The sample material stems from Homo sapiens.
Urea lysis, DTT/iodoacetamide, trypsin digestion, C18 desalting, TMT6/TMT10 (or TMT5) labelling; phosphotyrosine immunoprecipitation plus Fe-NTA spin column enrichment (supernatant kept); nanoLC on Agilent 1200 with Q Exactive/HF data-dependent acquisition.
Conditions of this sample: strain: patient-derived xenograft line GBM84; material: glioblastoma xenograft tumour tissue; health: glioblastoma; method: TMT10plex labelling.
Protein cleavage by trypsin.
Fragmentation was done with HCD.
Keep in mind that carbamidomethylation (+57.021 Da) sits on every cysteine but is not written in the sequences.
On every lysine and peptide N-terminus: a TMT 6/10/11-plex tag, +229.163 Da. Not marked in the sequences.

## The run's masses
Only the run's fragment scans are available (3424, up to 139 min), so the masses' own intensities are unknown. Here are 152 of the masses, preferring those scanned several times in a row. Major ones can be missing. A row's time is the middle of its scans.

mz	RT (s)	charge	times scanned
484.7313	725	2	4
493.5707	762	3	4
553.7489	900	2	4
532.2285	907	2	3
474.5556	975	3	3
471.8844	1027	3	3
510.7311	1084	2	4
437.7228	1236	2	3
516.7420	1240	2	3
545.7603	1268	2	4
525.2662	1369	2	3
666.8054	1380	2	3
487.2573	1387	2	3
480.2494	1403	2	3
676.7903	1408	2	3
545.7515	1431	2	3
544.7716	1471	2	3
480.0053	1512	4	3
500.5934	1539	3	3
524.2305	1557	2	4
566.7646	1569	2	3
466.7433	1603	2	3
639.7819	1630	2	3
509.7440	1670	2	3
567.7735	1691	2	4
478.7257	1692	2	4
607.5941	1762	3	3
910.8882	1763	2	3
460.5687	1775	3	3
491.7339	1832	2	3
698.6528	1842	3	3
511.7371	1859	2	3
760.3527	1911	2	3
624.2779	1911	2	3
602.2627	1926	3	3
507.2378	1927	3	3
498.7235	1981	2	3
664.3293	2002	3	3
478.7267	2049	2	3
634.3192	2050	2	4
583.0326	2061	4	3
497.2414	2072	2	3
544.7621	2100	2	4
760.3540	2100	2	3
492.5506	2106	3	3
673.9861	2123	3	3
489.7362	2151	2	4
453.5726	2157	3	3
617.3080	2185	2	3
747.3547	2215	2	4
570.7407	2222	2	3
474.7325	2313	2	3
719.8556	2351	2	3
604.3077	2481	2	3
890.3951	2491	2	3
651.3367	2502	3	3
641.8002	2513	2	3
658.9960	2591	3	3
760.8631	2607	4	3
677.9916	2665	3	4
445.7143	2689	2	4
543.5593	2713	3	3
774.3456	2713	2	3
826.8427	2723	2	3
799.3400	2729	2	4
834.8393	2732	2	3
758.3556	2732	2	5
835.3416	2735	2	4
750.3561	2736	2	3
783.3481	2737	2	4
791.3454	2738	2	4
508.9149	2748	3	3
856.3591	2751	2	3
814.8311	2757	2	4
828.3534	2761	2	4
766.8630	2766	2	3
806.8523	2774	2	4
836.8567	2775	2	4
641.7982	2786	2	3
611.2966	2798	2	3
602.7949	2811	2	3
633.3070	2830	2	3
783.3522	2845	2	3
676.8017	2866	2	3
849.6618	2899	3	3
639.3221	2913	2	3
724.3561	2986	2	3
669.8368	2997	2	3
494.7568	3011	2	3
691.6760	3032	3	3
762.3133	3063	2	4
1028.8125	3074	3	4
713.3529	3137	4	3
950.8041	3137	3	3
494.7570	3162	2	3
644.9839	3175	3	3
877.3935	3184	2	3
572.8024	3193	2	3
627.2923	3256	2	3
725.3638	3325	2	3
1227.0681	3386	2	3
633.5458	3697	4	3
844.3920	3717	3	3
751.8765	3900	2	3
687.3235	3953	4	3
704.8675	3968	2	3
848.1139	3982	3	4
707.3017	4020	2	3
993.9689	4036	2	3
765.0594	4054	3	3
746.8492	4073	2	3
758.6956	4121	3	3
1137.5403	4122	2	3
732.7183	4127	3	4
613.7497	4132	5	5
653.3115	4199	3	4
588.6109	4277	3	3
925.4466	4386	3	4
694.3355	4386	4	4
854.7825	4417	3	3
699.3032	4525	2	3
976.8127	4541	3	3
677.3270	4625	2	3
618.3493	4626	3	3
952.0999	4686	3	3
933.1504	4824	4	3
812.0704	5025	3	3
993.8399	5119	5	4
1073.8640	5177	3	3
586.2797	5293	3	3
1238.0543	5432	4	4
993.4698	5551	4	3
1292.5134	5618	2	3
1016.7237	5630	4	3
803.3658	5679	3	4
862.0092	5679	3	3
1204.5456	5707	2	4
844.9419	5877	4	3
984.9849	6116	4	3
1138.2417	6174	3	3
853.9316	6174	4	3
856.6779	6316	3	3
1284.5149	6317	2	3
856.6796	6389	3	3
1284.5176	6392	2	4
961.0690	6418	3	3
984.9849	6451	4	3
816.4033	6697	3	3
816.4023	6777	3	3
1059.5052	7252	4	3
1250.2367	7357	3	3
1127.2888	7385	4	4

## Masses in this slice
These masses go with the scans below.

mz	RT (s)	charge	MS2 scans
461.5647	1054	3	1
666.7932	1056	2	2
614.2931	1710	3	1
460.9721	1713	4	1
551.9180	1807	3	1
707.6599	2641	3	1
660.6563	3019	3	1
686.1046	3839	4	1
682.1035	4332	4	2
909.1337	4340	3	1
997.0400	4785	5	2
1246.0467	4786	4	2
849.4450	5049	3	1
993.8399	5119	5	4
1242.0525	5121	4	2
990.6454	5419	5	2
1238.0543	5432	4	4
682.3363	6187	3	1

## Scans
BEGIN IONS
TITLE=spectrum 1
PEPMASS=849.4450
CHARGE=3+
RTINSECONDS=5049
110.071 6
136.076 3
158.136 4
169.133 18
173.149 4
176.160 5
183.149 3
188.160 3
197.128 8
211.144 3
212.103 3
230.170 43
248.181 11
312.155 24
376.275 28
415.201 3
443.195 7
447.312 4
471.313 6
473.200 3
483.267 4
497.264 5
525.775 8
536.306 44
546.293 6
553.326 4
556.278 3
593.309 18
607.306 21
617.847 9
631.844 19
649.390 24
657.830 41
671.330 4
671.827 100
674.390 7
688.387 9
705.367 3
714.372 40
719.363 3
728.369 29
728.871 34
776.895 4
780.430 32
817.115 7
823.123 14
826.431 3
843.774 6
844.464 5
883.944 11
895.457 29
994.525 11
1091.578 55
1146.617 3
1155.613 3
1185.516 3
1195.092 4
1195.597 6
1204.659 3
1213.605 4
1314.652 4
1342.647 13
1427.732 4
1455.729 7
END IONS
Putative peptide: YKY(+79.97)GYEIPVDMLCK
Est. probability: 50%
Lower-ranked matches: Y(+79.97)KYGYEIPVDMLCK (confidence 40%)
Positional isomers that this scan does not fully resolve.
Annotation under the best match:
- y(1), 376.28
- y(2), 536.31
- y(3), 649.39
- y(4), 780.43
- y(5), 895.46
- y(6), 994.53
- y(7), 1091.58
- y(7)(2+), 546.29
- y(8), 1204.66
- b(3)(2+), 497.26
- b(4)(2+), 525.78
- b(5), 1213.61
- b(5)(2+), 607.31
- b(6), 1342.65
- b(6)(2+), 671.83
- b(7), 1455.73
- b(7)(2+), 728.37
- b(8)(2+), 776.90
- b(9)(2+), 826.43
- b(10)(2+), 883.94
- b(5)-H2O, 1195.60
- b(7)-H2O(2+), 719.36
- a(6), 1314.65
- a(7), 1427.73
- internal PV-CO, 169.13
- internal IP-CO, 183.15
- internal PV, 197.13
- internal IP, 211.14
- internal PVD, 312.16
- internal PVDM, 443.20
- internal PVDML, 556.28
- imm(Y), 136.08
- tag ion, 230.17
- b(7)(2+) 13C, 728.87

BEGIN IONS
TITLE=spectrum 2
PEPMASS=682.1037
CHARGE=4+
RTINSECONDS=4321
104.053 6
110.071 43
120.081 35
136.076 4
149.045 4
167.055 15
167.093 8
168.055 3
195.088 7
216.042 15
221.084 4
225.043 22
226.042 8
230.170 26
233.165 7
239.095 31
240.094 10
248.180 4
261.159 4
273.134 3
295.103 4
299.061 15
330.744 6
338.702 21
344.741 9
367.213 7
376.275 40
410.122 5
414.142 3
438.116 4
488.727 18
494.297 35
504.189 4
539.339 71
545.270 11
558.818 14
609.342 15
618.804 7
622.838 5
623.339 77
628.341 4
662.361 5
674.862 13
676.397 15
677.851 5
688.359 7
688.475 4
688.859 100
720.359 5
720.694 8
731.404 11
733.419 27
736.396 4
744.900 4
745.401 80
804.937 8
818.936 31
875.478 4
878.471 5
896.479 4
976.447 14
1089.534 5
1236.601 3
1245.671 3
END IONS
Putative peptide: TKPSDEEMLFIY(+79.97)GHYK
Est. probability: 99%
Annotation:
- y(1), 376.28
- y(2), 539.34
- y(3), 676.40
- y(3)(2+), 338.70
- y(4), 733.42
- y(4)(2+), 367.21
- y(5), 976.45
- y(5)(2+), 488.73
- y(6), 1089.53
- y(6)(2+), 545.27
- y(7), 1236.60
- y(7)(2+), 618.80
- b(2), 688.48
- b(2)(2+), 344.74
- b(5)(2+), 494.30
- b(6)(2+), 558.82
- b(7), 1245.67
- b(7)(2+), 623.34
- b(8)(2+), 688.86
- b(9)(2+), 745.40
- b(10)(2+), 818.94
- b(11)(2+), 875.48
- b(9)-H2O(2+), 736.40
- precursor-NH3(4+), 677.85
- internal GH-CO, 167.09
- internal GH, 195.09
- internal LF-CO, 233.17
- internal LF, 261.16
- internal IY(+79.97)G, 414.14
- internal Y(+79.97)GH, 438.12
- internal FIY(+79.97), 504.19
- imm(M), 104.05
- imm(H), 110.07
- imm(F), 120.08
- imm(Y), 136.08
- imm(Y(ph)), 216.04
- tag ion, 230.17

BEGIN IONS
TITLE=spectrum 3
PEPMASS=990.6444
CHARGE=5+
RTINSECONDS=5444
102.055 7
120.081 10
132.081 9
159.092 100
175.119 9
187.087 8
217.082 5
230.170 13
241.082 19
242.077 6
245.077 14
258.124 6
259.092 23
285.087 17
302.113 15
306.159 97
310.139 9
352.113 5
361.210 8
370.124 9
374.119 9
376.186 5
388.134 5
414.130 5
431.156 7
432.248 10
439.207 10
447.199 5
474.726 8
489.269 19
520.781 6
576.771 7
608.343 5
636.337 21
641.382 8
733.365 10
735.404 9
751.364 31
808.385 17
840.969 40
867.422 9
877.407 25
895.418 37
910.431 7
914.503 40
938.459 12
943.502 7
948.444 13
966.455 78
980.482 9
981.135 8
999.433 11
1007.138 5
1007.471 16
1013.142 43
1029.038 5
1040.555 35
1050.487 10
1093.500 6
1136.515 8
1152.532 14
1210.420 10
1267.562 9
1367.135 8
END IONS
Putative peptide: MAGFDGSAWDEEEEEPPDHQYY(+79.97)NDFPGKEPPLGGVVDMR
Est. probability: 55%
Lower-ranked matches: MAGFDGSAWDEEEEEPPDHQY(+79.97)YNDFPGKEPPLGGVVDMR (confidence 45%)
Positional isomers that this scan does not fully resolve.
Annotation under the best match:
- y(1), 175.12
- y(2), 306.16
- y(7), 733.37
- y(9), 943.50
- y(10), 1040.56
- y(10)(2+), 520.78
- y(14)(2+), 840.97
- y(15)(2+), 914.50
- y(17)(2+), 1029.04
- y(22)(3+), 948.44
- y(24)(3+), 1013.14
- b(1), 361.21
- b(2), 432.25
- b(3), 489.27
- b(4), 636.34
- b(5), 751.36
- b(6), 808.39
- b(7), 895.42
- b(8), 966.46
- b(9), 1152.53
- b(10), 1267.56
- b(7)-H2O, 877.41
- a(4), 608.34
- a(7), 867.42
- a(8), 938.46
- internal DE-CO, 217.08
- internal EE-H2O, 241.08
- internal DE, 245.08
- internal AW, 258.12
- internal EE, 259.09
- internal WD, 302.11
- internal PPD, 310.14
- internal EEE-H2O, 370.12
- internal DEE, 374.12
- internal EEE, 388.13
- internal WDE, 431.16
- internal PPDH, 447.20
- internal PGKE, 641.38
- imm(E), 102.06
- imm(F), 120.08
- imm(W), 159.09
- tag ion, 230.17

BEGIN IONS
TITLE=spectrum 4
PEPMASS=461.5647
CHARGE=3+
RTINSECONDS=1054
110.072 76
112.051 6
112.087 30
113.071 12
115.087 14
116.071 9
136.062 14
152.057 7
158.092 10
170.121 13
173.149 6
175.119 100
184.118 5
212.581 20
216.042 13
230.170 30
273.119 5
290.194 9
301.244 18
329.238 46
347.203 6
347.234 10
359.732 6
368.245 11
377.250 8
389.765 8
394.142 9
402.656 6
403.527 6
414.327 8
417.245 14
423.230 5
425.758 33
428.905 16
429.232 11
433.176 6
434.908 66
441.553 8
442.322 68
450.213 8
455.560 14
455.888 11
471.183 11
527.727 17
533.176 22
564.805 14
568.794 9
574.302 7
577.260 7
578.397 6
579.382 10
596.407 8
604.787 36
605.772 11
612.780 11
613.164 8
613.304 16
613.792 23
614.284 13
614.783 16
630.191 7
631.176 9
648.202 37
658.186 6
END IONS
Putative peptide: VLHRDY(+79.97)DR
Est. probability: 99%
Annotation:
- y(1), 175.12
- y(3), 533.18
- y(4), 648.20
- y(5)(2+), 402.66
- y(6)(2+), 471.18
- y(7)(2+), 527.73
- b(1), 329.24
- b(2), 442.32
- b(3), 579.38
- b(3)(2+), 290.19
- b(4)(2+), 368.25
- b(5)(2+), 425.76
- b(7)(2+), 604.79
- y(1)-NH3, 158.09
- y(2)-NH3, 273.12
- y(4)-H2O, 630.19
- y(4)-NH3, 631.18
- y(5)-NH3(2+), 394.14
- b(4)-NH3(2+), 359.73
- b(5)-NH3(2+), 417.25
- a(1), 301.24
- a(2), 414.33
- precursor-H3PO4(3+), 428.91
- precursor-H2O(3+), 455.56
- precursor-NH3(3+), 455.89
- imm(H), 110.07
- imm(R-NH3), 112.09
- imm(Y(ph)), 216.04
- tag ion, 230.17

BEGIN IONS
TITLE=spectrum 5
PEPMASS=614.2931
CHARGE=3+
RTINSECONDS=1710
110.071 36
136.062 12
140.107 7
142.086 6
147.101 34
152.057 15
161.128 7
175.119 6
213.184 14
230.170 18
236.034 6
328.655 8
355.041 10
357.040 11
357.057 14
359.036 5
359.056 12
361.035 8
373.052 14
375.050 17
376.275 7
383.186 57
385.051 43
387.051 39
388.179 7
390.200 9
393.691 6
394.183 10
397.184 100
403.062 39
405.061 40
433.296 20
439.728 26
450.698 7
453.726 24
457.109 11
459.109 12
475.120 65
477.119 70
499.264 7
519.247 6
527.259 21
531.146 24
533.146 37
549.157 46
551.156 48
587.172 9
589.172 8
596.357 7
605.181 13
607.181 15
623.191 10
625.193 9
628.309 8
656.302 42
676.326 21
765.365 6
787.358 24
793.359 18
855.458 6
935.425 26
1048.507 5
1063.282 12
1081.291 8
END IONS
Putative peptide: CHEHLMQY(+79.97)GK
Est. probability: 99%
Annotation:
- y(1), 376.28
- y(2), 433.30
- y(3), 676.33
- y(5), 935.43
- y(6), 1048.51
- b(1), 390.20
- b(2), 527.26
- b(3), 656.30
- b(3)(2+), 328.66
- b(4), 793.36
- b(4)(2+), 397.18
- b(5)(2+), 453.73
- b(6)(2+), 519.25
- y(4)-NH3, 787.36
- y(4)-NH3(2+), 394.18
- b(4)-H2O(2+), 388.18
- a(2), 499.26
- a(3), 628.31
- a(4), 765.37
- imm(H), 110.07
- tag ion, 230.17

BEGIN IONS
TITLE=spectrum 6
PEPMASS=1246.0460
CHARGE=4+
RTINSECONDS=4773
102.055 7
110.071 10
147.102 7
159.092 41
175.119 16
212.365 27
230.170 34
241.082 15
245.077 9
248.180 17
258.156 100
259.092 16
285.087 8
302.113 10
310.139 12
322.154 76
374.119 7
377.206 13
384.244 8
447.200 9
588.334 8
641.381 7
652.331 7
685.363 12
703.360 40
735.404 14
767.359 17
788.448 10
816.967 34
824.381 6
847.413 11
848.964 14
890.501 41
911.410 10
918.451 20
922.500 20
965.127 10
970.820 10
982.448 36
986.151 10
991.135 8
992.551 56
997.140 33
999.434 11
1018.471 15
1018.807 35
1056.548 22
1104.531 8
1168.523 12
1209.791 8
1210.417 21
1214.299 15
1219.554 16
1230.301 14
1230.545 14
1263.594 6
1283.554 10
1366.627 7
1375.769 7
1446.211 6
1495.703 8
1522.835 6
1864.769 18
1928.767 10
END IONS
Putative peptide: M(+15.99)AGFDGSAWDEEEEEPPDHQYY(+79.97)NDFPGKEPPLGGVVDM(+15.99)R
Est. probability: 45%
Lower-ranked matches: M(+15.99)AGFDGSAWDEEEEEPPDHQY(+79.97)YNDFPGKEPPLGGVVDM(+15.99)R (confidence 45%)
Positional isomers that this scan does not fully resolve.
Annotation under the best match:
- y(1), 175.12
- y(2), 322.15
- y(10), 1056.55
- y(14)(2+), 848.96
- y(15)(2+), 922.50
- y(24)(3+), 1018.47
- b(1), 377.21
- b(4), 652.33
- b(5), 767.36
- b(6), 824.38
- b(7), 911.41
- b(8), 982.45
- b(9), 1168.52
- b(10), 1283.55
- b(15), 1928.77
- y(2)-CH4SO, 258.16
- y(7)-CH4SO, 685.36
- y(10)-CH4SO, 992.55
- y(14)-CH4SO(2+), 816.97
- y(15)-CH4SO(2+), 890.50
- b(2)-CH4SO, 384.24
- b(4)-CH4SO, 588.33
- b(5)-CH4SO, 703.36
- b(7)-CH4SO, 847.41
- b(8)-CH4SO, 918.45
- b(9)-CH4SO, 1104.53
- b(10)-CH4SO, 1219.55
- b(15)-CH4SO, 1864.77
- internal PPD, 310.14
- internal DEE, 374.12
- internal PPDH, 447.20
- internal PGKE, 641.38
- imm(E), 102.06
- imm(H), 110.07
- imm(W), 159.09
- tag ion, 230.17
- y(24)(3+) 13C, 1018.81

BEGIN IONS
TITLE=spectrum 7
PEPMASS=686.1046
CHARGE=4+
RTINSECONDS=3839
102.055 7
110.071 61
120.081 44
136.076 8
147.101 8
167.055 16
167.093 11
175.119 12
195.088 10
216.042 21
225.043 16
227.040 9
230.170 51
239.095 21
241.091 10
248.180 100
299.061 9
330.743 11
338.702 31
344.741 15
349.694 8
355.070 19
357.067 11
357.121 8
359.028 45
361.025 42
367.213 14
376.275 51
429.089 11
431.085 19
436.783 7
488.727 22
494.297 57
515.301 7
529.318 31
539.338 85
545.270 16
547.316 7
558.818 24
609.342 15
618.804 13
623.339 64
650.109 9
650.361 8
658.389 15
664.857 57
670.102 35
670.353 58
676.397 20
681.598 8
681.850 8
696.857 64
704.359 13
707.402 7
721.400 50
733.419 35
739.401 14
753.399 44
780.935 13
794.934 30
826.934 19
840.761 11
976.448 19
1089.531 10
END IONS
Compared with scan 2, this peptide measures about 16.00 Da heavier. The peaks in common include scan 2's y(3)(2+), y(4), y(4)(2+), y(5), y(5)(2+), y(6), y(6)(2+) and y(7)(2+). Shifted by that mass, divided by the ion's charge: scan 2's b(8)(2+) to 696.86, b(9)(2+) to 753.40, b(10)(2+) to 826.93.
Putative peptide: TKPSDEEM(+15.99)LFIY(+79.97)GHYK
Est. probability: 99%
Annotation:
- y(1), 376.28
- y(2), 539.34
- y(3), 676.40
- y(3)(2+), 338.70
- y(4), 733.42
- y(4)(2+), 367.21
- y(5), 976.45
- y(5)(2+), 488.73
- y(6), 1089.53
- y(6)(2+), 545.27
- y(7)(2+), 618.80
- b(2)(2+), 344.74
- b(4)(2+), 436.78
- b(5)(2+), 494.30
- b(6)(2+), 558.82
- b(7)(2+), 623.34
- b(8)(2+), 696.86
- b(9)(2+), 753.40
- b(10)(2+), 826.93
- y(3)-H2O, 658.39
- precursor-CH4SO(4+), 670.10
- precursor-H2O(4+), 681.60
- precursor-NH3(4+), 681.85
- internal GH-CO, 167.09
- internal GH, 195.09
- internal IY(+79.97), 357.12
- imm(E), 102.06
- imm(H), 110.07
- imm(F), 120.08
- imm(Y), 136.08
- imm(Y(ph)), 216.04
- tag ion, 230.17
- precursor-CH4SO(4+) 13C, 670.35

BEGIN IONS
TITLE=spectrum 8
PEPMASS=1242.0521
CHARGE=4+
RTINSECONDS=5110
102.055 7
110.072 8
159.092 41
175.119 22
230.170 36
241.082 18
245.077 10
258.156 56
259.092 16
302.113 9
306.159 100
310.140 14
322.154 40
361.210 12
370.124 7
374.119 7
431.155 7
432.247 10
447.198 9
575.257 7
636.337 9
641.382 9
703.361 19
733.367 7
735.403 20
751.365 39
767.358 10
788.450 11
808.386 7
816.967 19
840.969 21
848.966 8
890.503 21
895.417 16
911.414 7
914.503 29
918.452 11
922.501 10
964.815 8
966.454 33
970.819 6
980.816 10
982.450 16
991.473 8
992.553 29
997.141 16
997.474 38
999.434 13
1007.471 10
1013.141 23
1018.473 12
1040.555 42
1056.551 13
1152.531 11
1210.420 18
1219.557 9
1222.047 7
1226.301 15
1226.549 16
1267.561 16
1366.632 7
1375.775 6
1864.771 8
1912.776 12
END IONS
Putative peptide: MAGFDGSAWDEEEEEPPDHQY(+79.97)YNDFPGKEPPLGGVVDM(+15.99)R
Est. probability: 30%
Lower-ranked matches: MAGFDGSAWDEEEEEPPDHQY(+79.97)YNDFP(+15.99)GKEPPLGGVVDMR (confidence 25%); MAGFDGSAWDEEEEEPPDH(+15.99)QY(+79.97)YNDFPGKEPPLGGVVDMR (confidence 20%); MAGFDGSAWDEEEEEPP(+15.99)DHQY(+79.97)YNDFPGKEPPLGGVVDMR (confidence 5%)
Positional isomers that this scan does not fully resolve.
Annotation under the best match:
- y(1), 175.12
- y(2), 322.15
- y(10), 1056.55
- y(14)(2+), 848.97
- y(15)(2+), 922.50
- y(24)(3+), 1018.47
- b(1), 361.21
- b(2), 432.25
- b(4), 636.34
- b(5), 751.37
- b(6), 808.39
- b(7), 895.42
- b(8), 966.45
- b(9), 1152.53
- b(10), 1267.56
- b(15), 1912.78
- y(2)-CH4SO, 258.16
- y(10)-CH4SO, 992.55
- y(14)-CH4SO(2+), 816.97
- y(15)-CH4SO(2+), 890.50
- internal PPD, 310.14
- internal DEE, 374.12
- internal WDE, 431.16
- internal PPDH, 447.20
- internal PPDHQ, 575.26
- internal PGKE, 641.38
- imm(E), 102.06
- imm(H), 110.07
- imm(W), 159.09
- tag ion, 230.17

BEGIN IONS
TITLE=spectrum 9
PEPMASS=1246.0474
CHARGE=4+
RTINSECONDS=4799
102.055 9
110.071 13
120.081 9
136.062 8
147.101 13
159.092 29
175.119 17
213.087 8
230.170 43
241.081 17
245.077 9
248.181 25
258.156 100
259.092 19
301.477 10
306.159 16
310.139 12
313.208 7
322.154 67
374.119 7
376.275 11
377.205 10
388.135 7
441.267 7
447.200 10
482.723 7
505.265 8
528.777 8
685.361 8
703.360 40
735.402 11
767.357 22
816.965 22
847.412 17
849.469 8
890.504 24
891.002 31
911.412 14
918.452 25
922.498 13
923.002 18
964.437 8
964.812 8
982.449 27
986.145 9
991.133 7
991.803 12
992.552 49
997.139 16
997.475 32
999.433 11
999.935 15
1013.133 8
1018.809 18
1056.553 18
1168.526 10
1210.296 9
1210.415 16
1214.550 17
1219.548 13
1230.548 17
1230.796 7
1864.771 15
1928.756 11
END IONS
Putative peptide: M(+15.99)AGFDGSAWDEEEEEPPDHQYY(+79.97)NDFPGKEPPLGGVVDM(+15.99)R
Est. probability: 45%
Lower-ranked matches: M(+15.99)AGFDGSAWDEEEEEPPDHQY(+79.97)YNDFPGKEPPLGGVVDM(+15.99)R (confidence 45%)
Positional isomers that this scan does not fully resolve.
Annotation under the best match:
- y(1), 175.12
- y(2), 322.15
- y(10), 1056.55
- y(10)(2+), 528.78
- y(15)(2+), 922.50
- b(1), 377.21
- b(3), 505.27
- b(5), 767.36
- b(7), 911.41
- b(8), 982.45
- b(9), 1168.53
- b(15), 1928.76
- y(2)-CH4SO, 258.16
- y(7)-CH4SO, 685.36
- y(10)-CH4SO, 992.55
- y(15)-CH4SO(2+), 890.50
- b(3)-CH4SO, 441.27
- b(5)-CH4SO, 703.36
- b(7)-CH4SO, 847.41
- b(8)-CH4SO, 918.45
- b(8)-H2O, 964.44
- b(10)-CH4SO, 1219.55
- b(15)-CH4SO, 1864.77
- internal PPD, 310.14
- internal DEE, 374.12
- internal EEE, 388.14
- internal PPDH, 447.20
- imm(E), 102.06
- imm(H), 110.07
- imm(F), 120.08
- imm(W), 159.09
- tag ion, 230.17
- y(15)-CH4SO(2+) 13C, 891.00
- y(15)(2+) 13C, 923.00

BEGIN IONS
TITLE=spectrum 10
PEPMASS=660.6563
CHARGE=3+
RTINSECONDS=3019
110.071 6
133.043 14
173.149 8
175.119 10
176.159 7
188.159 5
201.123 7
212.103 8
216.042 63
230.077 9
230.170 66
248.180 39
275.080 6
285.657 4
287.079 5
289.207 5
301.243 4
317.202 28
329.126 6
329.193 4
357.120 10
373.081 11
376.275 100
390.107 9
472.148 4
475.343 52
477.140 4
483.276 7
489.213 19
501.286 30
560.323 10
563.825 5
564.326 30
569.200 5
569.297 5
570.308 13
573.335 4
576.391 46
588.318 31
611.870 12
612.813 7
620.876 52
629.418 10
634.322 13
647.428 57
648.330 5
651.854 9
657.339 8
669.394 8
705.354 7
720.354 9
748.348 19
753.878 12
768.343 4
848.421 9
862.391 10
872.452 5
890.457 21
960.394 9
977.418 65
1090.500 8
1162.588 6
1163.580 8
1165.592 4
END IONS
Putative peptide: SPSSCNDLY(+79.97)ATVK
Est. probability: 99%
Annotation:
- y(1), 376.28
- y(2), 475.34
- y(3), 576.39
- y(4), 647.43
- y(5), 890.46
- b(1), 317.20
- b(3), 501.29
- b(4), 588.32
- b(5), 748.35
- b(6), 862.39
- b(7), 977.42
- b(8), 1090.50
- y(4)-H2O, 629.42
- y(5)-H2O, 872.45
- b(3)-H2O, 483.28
- b(4)-H2O, 570.31
- b(7)-NH3, 960.39
- a(1), 289.21
- a(4), 560.32
- a(5), 720.35
- internal TV, 201.12
- internal ND, 230.08
- internal CN, 275.08
- internal LY(+79.97)-CO, 329.13
- internal LY(+79.97), 357.12
- internal CND, 390.11
- internal DLY(+79.97), 472.15
- internal SCND, 477.14
- imm(C(cam)), 133.04
- imm(Y(ph)), 216.04
- tag ion, 230.17

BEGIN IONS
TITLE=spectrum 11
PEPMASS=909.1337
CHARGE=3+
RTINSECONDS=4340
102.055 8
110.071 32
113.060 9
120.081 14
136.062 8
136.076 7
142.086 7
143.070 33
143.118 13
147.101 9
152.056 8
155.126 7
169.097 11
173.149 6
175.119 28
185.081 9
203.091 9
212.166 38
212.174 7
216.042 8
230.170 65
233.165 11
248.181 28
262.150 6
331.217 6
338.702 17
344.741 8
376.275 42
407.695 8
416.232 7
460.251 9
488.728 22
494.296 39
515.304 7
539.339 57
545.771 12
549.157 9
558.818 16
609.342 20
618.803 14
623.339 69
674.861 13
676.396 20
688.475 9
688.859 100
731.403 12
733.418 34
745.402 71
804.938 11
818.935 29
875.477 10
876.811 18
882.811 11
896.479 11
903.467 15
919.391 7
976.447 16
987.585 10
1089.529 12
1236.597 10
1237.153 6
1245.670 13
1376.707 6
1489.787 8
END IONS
The same neutral mass as scan 2, in a different charge state and at about the same time. The peaks in common include that scan's y(3), y(3)(2+), y(4), y(5), y(5)(2+), y(6), y(7) and y(7)(2+).
Putative peptide: TKPSDEEMLFIY(+79.97)GHYK
Est. probability: 99%
Annotation:
- y(1), 376.28
- y(2), 539.34
- y(3), 676.40
- y(3)(2+), 338.70
- y(4), 733.42
- y(5), 976.45
- y(5)(2+), 488.73
- y(6), 1089.53
- y(7), 1236.60
- y(7)(2+), 618.80
- b(1), 331.22
- b(2), 688.48
- b(2)(2+), 344.74
- b(5), 987.59
- b(5)(2+), 494.30
- b(6)(2+), 558.82
- b(7), 1245.67
- b(7)(2+), 623.34
- b(8), 1376.71
- b(8)(2+), 688.86
- b(9), 1489.79
- b(9)(2+), 745.40
- b(10)(2+), 818.94
- b(11)(2+), 875.48
- imm(E), 102.06
- imm(H), 110.07
- imm(F), 120.08
- imm(Y), 136.08
- imm(Y(ph)), 216.04
- tag ion, 230.17

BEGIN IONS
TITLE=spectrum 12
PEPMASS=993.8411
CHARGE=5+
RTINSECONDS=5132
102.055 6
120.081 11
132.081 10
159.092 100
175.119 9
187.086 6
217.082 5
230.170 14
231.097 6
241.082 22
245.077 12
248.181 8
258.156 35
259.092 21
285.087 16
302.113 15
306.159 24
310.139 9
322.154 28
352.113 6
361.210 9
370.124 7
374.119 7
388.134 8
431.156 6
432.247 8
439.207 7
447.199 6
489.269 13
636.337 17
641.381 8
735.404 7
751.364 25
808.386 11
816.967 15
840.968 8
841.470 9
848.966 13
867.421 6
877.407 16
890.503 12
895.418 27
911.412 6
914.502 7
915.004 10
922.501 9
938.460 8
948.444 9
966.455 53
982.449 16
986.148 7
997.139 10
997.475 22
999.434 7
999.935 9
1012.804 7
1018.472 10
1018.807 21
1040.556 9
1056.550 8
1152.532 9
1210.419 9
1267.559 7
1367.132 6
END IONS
Putative peptide: MAGFDGSAWDEEEEEPPDHQYY(+79.97)NDFPGKEPPLGGVVDM(+15.99)R
Est. probability: 45%
Lower-ranked matches: MAGFDGSAWDEEEEEPPDHQY(+79.97)YNDFPGKEPPLGGVVDM(+15.99)R (confidence 45%)
Positional isomers that this scan does not fully resolve.
Annotation under the best match:
- y(1), 175.12
- y(2), 322.15
- y(10), 1056.55
- y(14)(2+), 848.97
- y(15)(2+), 922.50
- y(24)(3+), 1018.47
- b(1), 361.21
- b(2), 432.25
- b(3), 489.27
- b(4), 636.34
- b(5), 751.36
- b(6), 808.39
- b(7), 895.42
- b(8), 966.46
- b(9), 1152.53
- b(10), 1267.56
- y(2)-CH4SO, 258.16
- y(14)-CH4SO(2+), 816.97
- y(15)-CH4SO(2+), 890.50
- b(7)-H2O, 877.41
- b(8)-H2O, 948.44
- a(7), 867.42
- a(8), 938.46
- internal DE-CO, 217.08
- internal EE-CO, 231.10
- internal EE-H2O, 241.08
- internal DE, 245.08
- internal EE, 259.09
- internal WD, 302.11
- internal PPD, 310.14
- internal EEE-H2O, 370.12
- internal DEE, 374.12
- internal EEE, 388.13
- internal WDE, 431.16
- internal PPDH, 447.20
- internal PGKE, 641.38
- imm(E), 102.06
- imm(F), 120.08
- imm(W), 159.09
- tag ion, 230.17
- y(24)(3+) 13C, 1018.81

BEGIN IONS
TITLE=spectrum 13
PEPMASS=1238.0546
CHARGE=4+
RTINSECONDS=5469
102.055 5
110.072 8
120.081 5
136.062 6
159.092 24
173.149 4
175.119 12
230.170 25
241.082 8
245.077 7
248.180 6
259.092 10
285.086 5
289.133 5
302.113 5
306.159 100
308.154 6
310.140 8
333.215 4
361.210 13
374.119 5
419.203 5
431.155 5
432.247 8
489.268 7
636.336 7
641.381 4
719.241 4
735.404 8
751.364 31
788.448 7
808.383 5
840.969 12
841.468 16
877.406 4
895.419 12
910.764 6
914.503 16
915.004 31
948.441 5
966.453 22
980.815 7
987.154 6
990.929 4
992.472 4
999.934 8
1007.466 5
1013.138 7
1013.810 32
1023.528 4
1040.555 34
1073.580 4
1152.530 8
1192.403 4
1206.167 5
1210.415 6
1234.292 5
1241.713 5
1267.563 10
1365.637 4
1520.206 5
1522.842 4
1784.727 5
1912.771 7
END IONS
Putative peptide: MAGFDGSAWDEEEEEPPDHQYY(+79.97)NDFPGKEPPLGGVVDMR
Est. probability: 45%
Lower-ranked matches: MAGFDGSAWDEEEEEPPDHQY(+79.97)YNDFPGKEPPLGGVVDMR (confidence 45%)
Positional isomers that this scan does not fully resolve.
Annotation under the best match:
- y(1), 175.12
- y(2), 306.16
- y(10), 1040.56
- y(14)(2+), 840.97
- y(15)(2+), 914.50
- y(22)(3+), 948.44
- y(24)(3+), 1013.14
- b(1), 361.21
- b(2), 432.25
- b(3), 489.27
- b(4), 636.34
- b(5), 751.36
- b(6), 808.38
- b(7), 895.42
- b(8), 966.45
- b(9), 1152.53
- b(10), 1267.56
- b(15), 1912.77
- y(2)-NH3, 289.13
- y(10)-NH3, 1023.53
- b(7)-H2O, 877.41
- a(1), 333.22
- internal EE-H2O, 241.08
- internal DE, 245.08
- internal EE, 259.09
- internal WD, 302.11
- internal PPD, 310.14
- internal DEE, 374.12
- internal WDE, 431.16
- internal PGKE, 641.38
- imm(E), 102.06
- imm(H), 110.07
- imm(F), 120.08
- imm(W), 159.09
- tag ion, 230.17
- y(14)(2+) 13C, 841.47
- y(15)(2+) 13C, 915.00

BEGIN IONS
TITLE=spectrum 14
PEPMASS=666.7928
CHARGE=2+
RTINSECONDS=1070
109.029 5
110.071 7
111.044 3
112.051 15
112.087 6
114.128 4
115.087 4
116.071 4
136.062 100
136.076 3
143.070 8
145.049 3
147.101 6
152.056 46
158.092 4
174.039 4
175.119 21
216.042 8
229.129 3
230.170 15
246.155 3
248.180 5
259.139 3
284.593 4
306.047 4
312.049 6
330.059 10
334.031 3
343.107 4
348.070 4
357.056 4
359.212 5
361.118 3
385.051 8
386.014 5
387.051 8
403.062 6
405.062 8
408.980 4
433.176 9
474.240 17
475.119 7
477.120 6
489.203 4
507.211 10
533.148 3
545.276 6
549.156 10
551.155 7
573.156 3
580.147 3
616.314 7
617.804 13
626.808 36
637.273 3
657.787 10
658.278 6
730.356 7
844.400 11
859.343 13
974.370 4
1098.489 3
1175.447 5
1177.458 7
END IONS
Putative peptide: EDAANNY(+79.97)AR
Est. probability: 99%
Annotation:
- y(1), 175.12
- y(2), 246.16
- y(7), 859.34
- y(8), 974.37
- b(1), 359.21
- b(2), 474.24
- b(3), 545.28
- b(4), 616.31
- b(5), 730.36
- b(6), 844.40
- y(1)-NH3, 158.09
- y(2)-NH3, 229.13
- precursor-H3PO4(2+), 617.80
- precursor-H2O(2+), 657.79
- precursor-NH3(2+), 658.28
- imm(R-NH3), 112.09
- imm(Y), 136.08
- imm(Y(ph)), 216.04
- tag ion, 230.17

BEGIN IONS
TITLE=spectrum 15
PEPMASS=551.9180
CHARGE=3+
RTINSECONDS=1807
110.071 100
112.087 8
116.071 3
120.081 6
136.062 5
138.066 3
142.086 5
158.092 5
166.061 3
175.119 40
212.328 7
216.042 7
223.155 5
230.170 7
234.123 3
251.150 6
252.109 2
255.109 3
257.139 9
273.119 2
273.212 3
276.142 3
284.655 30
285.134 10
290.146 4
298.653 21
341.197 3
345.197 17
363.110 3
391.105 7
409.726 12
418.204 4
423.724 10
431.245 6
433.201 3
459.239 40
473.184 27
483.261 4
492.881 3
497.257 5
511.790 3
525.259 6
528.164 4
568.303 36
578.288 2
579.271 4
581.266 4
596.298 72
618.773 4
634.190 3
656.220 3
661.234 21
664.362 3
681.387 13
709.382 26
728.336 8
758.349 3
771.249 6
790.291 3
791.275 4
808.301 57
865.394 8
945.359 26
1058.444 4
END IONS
Putative peptide: DNHLHFY(+79.97)QDR
Est. probability: 99%
Annotation:
- y(1), 175.12
- y(2), 290.15
- y(3), 418.20
- y(4), 661.23
- y(5), 808.30
- y(6), 945.36
- y(6)(2+), 473.18
- y(7), 1058.44
- b(1), 345.20
- b(2), 459.24
- b(3), 596.30
- b(3)(2+), 298.65
- b(4), 709.38
- b(5)(2+), 423.72
- b(6)(2+), 497.26
- b(7)(2+), 618.77
- y(1)-NH3, 158.09
- y(2)-NH3, 273.12
- y(5)-H2O, 790.29
- y(5)-NH3, 791.28
- b(3)-H2O, 578.29
- b(3)-NH3, 579.27
- a(2), 431.25
- a(3), 568.30
- a(4), 681.39
- internal HL-CO, 223.16
- internal HL, 251.15
- internal NH, 252.11
- internal HF-CO, 257.14
- internal HF, 285.13
- internal FY(+79.97)-CO, 363.11
- internal FY(+79.97), 391.11
- internal HFY(+79.97), 528.16
- internal FY(+79.97)QD, 634.19
- internal HFY(+79.97)Q, 656.22
- imm(H), 110.07
- imm(R-NH3), 112.09
- imm(F), 120.08
- imm(Y(ph)), 216.04
- tag ion, 230.17

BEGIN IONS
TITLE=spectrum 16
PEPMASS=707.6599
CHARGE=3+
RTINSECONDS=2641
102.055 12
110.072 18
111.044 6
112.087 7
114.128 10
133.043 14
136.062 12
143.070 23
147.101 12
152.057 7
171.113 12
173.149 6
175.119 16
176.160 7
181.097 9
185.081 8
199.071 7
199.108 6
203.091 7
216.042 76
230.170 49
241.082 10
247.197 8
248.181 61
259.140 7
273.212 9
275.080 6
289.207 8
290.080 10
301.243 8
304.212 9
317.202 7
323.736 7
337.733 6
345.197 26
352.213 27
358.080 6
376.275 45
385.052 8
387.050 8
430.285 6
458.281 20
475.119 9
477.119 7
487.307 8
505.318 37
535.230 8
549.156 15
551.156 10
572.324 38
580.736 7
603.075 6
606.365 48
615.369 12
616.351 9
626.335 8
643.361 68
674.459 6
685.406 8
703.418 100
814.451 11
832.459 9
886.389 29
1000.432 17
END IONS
Putative peptide: DINAY(+79.97)NCEEPTEK
Est. probability: 99%
Annotation:
- y(1), 376.28
- y(2), 505.32
- y(3), 606.37
- y(4), 703.42
- y(4)(2+), 352.21
- y(5), 832.46
- b(1), 345.20
- b(2), 458.28
- b(3), 572.32
- b(4), 643.36
- b(5), 886.39
- b(6), 1000.43
- y(2)-H2O, 487.31
- y(4)-H2O, 685.41
- y(5)-H2O, 814.45
- b(4)-NH3, 626.34
- a(1), 317.20
- a(2), 430.29
- a(4), 615.37
- internal PT-CO, 171.11
- internal PT-H2O, 181.10
- internal PT, 199.11
- internal NC, 275.08
- internal CE, 290.08
- internal Y(+79.97)N, 358.08
- imm(E), 102.06
- imm(C(cam)), 133.04
- imm(Y(ph)), 216.04
- tag ion, 230.17

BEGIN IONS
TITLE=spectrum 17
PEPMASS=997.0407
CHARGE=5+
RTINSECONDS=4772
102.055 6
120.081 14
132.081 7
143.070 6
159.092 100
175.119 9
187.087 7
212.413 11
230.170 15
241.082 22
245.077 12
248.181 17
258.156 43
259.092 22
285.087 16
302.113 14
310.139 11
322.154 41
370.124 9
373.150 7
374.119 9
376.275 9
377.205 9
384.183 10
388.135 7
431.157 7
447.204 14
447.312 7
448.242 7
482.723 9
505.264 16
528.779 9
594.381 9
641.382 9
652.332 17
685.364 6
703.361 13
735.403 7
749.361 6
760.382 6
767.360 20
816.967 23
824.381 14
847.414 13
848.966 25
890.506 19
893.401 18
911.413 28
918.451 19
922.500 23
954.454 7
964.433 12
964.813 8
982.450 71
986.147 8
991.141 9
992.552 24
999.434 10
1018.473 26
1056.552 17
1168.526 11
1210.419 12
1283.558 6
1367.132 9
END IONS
Putative peptide: M(+15.99)AGFDGSAWDEEEEEPPDHQYY(+79.97)NDFPGKEPPLGGVVDM(+15.99)R
Est. probability: 45%
Lower-ranked matches: M(+15.99)AGFDGSAWDEEEEEPPDHQY(+79.97)YNDFPGKEPPLGGVVDM(+15.99)R (confidence 45%)
Positional isomers that this scan does not fully resolve.
Annotation under the best match:
- y(1), 175.12
- y(2), 322.15
- y(7), 749.36
- y(10), 1056.55
- y(10)(2+), 528.78
- y(14)(2+), 848.97
- y(15)(2+), 922.50
- y(24)(3+), 1018.47
- b(1), 377.21
- b(2), 448.24
- b(3), 505.26
- b(4), 652.33
- b(5), 767.36
- b(6), 824.38
- b(7), 911.41
- b(8), 982.45
- b(9), 1168.53
- b(10), 1283.56
- y(2)-CH4SO, 258.16
- y(7)-CH4SO, 685.36
- y(10)-CH4SO, 992.55
- y(14)-CH4SO(2+), 816.97
- y(15)-CH4SO(2+), 890.51
- b(5)-CH4SO, 703.36
- b(6)-CH4SO, 760.38
- b(7)-CH4SO, 847.41
- b(7)-H2O, 893.40
- b(8)-CH4SO, 918.45
- b(8)-H2O, 964.43
- a(8), 954.45
- internal EE-H2O, 241.08
- internal DE, 245.08
- internal EE, 259.09
- internal WD, 302.11
- internal PPD, 310.14
- internal EEE-H2O, 370.12
- internal AWD, 373.15
- internal DEE, 374.12
- internal EEE, 388.14
- internal WDE, 431.16
- internal PGKE, 641.38
- imm(E), 102.06
- imm(F), 120.08
- imm(W), 159.09
- tag ion, 230.17

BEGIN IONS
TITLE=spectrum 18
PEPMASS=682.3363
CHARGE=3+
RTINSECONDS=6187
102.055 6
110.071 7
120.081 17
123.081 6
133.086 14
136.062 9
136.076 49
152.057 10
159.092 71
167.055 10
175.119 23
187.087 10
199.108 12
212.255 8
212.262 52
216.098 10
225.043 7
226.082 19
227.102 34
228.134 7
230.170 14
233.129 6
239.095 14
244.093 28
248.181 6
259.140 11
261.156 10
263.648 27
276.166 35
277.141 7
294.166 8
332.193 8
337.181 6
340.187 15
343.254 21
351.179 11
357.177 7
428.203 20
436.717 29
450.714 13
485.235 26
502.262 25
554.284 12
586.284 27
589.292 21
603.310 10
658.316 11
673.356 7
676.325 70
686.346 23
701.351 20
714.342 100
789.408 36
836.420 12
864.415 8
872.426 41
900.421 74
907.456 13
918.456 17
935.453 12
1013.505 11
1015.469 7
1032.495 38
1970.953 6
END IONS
Putative peptide: IY(+79.97)QWINELSSPETR
Est. probability: 99%
Annotation:
- y(1), 175.12
- y(2), 276.17
- y(4), 502.26
- y(5), 589.29
- y(6), 676.33
- y(7), 789.41
- y(8), 918.46
- y(9), 1032.50
- b(1), 343.25
- b(2), 586.28
- b(3), 714.34
- b(4), 900.42
- b(5), 1013.51
- y(2)-NH3, 259.14
- y(4)-NH3, 485.24
- y(6)-H2O, 658.32
- y(9)-NH3, 1015.47
- a(3), 686.35
- a(4), 872.43
- internal PE-CO, 199.11
- internal NE-CO, 216.10
- internal NE-H2O, 226.08
- internal PE, 227.10
- internal IN, 228.13
- internal NE, 244.09
- internal INE, 357.18
- imm(E), 102.06
- imm(Y), 136.08
- imm(W), 159.09
- tag ion, 230.17

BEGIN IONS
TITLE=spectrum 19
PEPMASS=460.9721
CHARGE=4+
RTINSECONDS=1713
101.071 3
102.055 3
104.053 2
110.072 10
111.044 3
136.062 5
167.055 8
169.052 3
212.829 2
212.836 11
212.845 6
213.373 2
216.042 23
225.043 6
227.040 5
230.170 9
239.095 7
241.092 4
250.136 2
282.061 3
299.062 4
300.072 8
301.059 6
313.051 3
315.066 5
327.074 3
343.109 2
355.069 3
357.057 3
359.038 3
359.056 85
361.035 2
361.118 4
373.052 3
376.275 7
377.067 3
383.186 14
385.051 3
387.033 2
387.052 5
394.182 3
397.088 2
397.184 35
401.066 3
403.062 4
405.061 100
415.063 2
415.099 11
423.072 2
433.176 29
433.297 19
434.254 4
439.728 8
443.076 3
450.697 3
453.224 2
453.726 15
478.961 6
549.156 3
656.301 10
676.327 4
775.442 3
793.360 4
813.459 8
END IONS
Same neutral mass as scan 5, at another charge and at about the same time. The peaks in common include that scan's b(3), b(4), b(4)(2+), b(5)(2+), y(1), y(2) and y(3).
Putative peptide: CHEHLMQY(+79.97)GK
Est. probability: 99%
Annotation:
- y(1), 376.28
- y(2), 433.30
- y(3), 676.33
- b(3), 656.30
- b(4), 793.36
- b(4)(2+), 397.18
- b(5)(2+), 453.73
- y(4)-NH3(2+), 394.18
- imm(Q), 101.07
- imm(E), 102.06
- imm(M), 104.05
- imm(H), 110.07
- imm(Y(ph)), 216.04
- tag ion, 230.17

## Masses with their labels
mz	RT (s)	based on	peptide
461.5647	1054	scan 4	VLHRDY(+79.97)DR
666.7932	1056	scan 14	EDAANNY(+79.97)AR
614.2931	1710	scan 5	CHEHLMQY(+79.97)GK
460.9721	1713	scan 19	CHEHLMQY(+79.97)GK
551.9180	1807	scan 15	DNHLHFY(+79.97)QDR
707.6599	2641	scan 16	DINAY(+79.97)NCEEPTEK
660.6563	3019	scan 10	SPSSCNDLY(+79.97)ATVK
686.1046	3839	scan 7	TKPSDEEM(+15.99)LFIY(+79.97)GHYK
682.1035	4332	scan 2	TKPSDEEMLFIY(+79.97)GHYK
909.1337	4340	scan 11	TKPSDEEMLFIY(+79.97)GHYK
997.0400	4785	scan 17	M(+15.99)AGFDGSAWDEEEEEPPDHQYY(+79.97)NDFPGKEPPLGGVVDM(+15.99)R (site uncertain)
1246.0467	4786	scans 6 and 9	M(+15.99)AGFDGSAWDEEEEEPPDHQYY(+79.97)NDFPGKEPPLGGVVDM(+15.99)R (site uncertain)
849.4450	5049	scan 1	YKY(+79.97)GYEIPVDMLCK (site uncertain)
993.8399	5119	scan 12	MAGFDGSAWDEEEEEPPDHQYY(+79.97)NDFPGKEPPLGGVVDM(+15.99)R (site uncertain)
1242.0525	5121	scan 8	MAGFDGSAWDEEEEEPPDHQY(+79.97)YNDFPGKEPPLGGVVDM(+15.99)R (only a guess)
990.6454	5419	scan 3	MAGFDGSAWDEEEEEPPDHQYY(+79.97)NDFPGKEPPLGGVVDMR (site uncertain)
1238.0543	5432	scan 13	MAGFDGSAWDEEEEEPPDHQYY(+79.97)NDFPGKEPPLGGVVDMR (site uncertain)
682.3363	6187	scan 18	IY(+79.97)QWINELSSPETR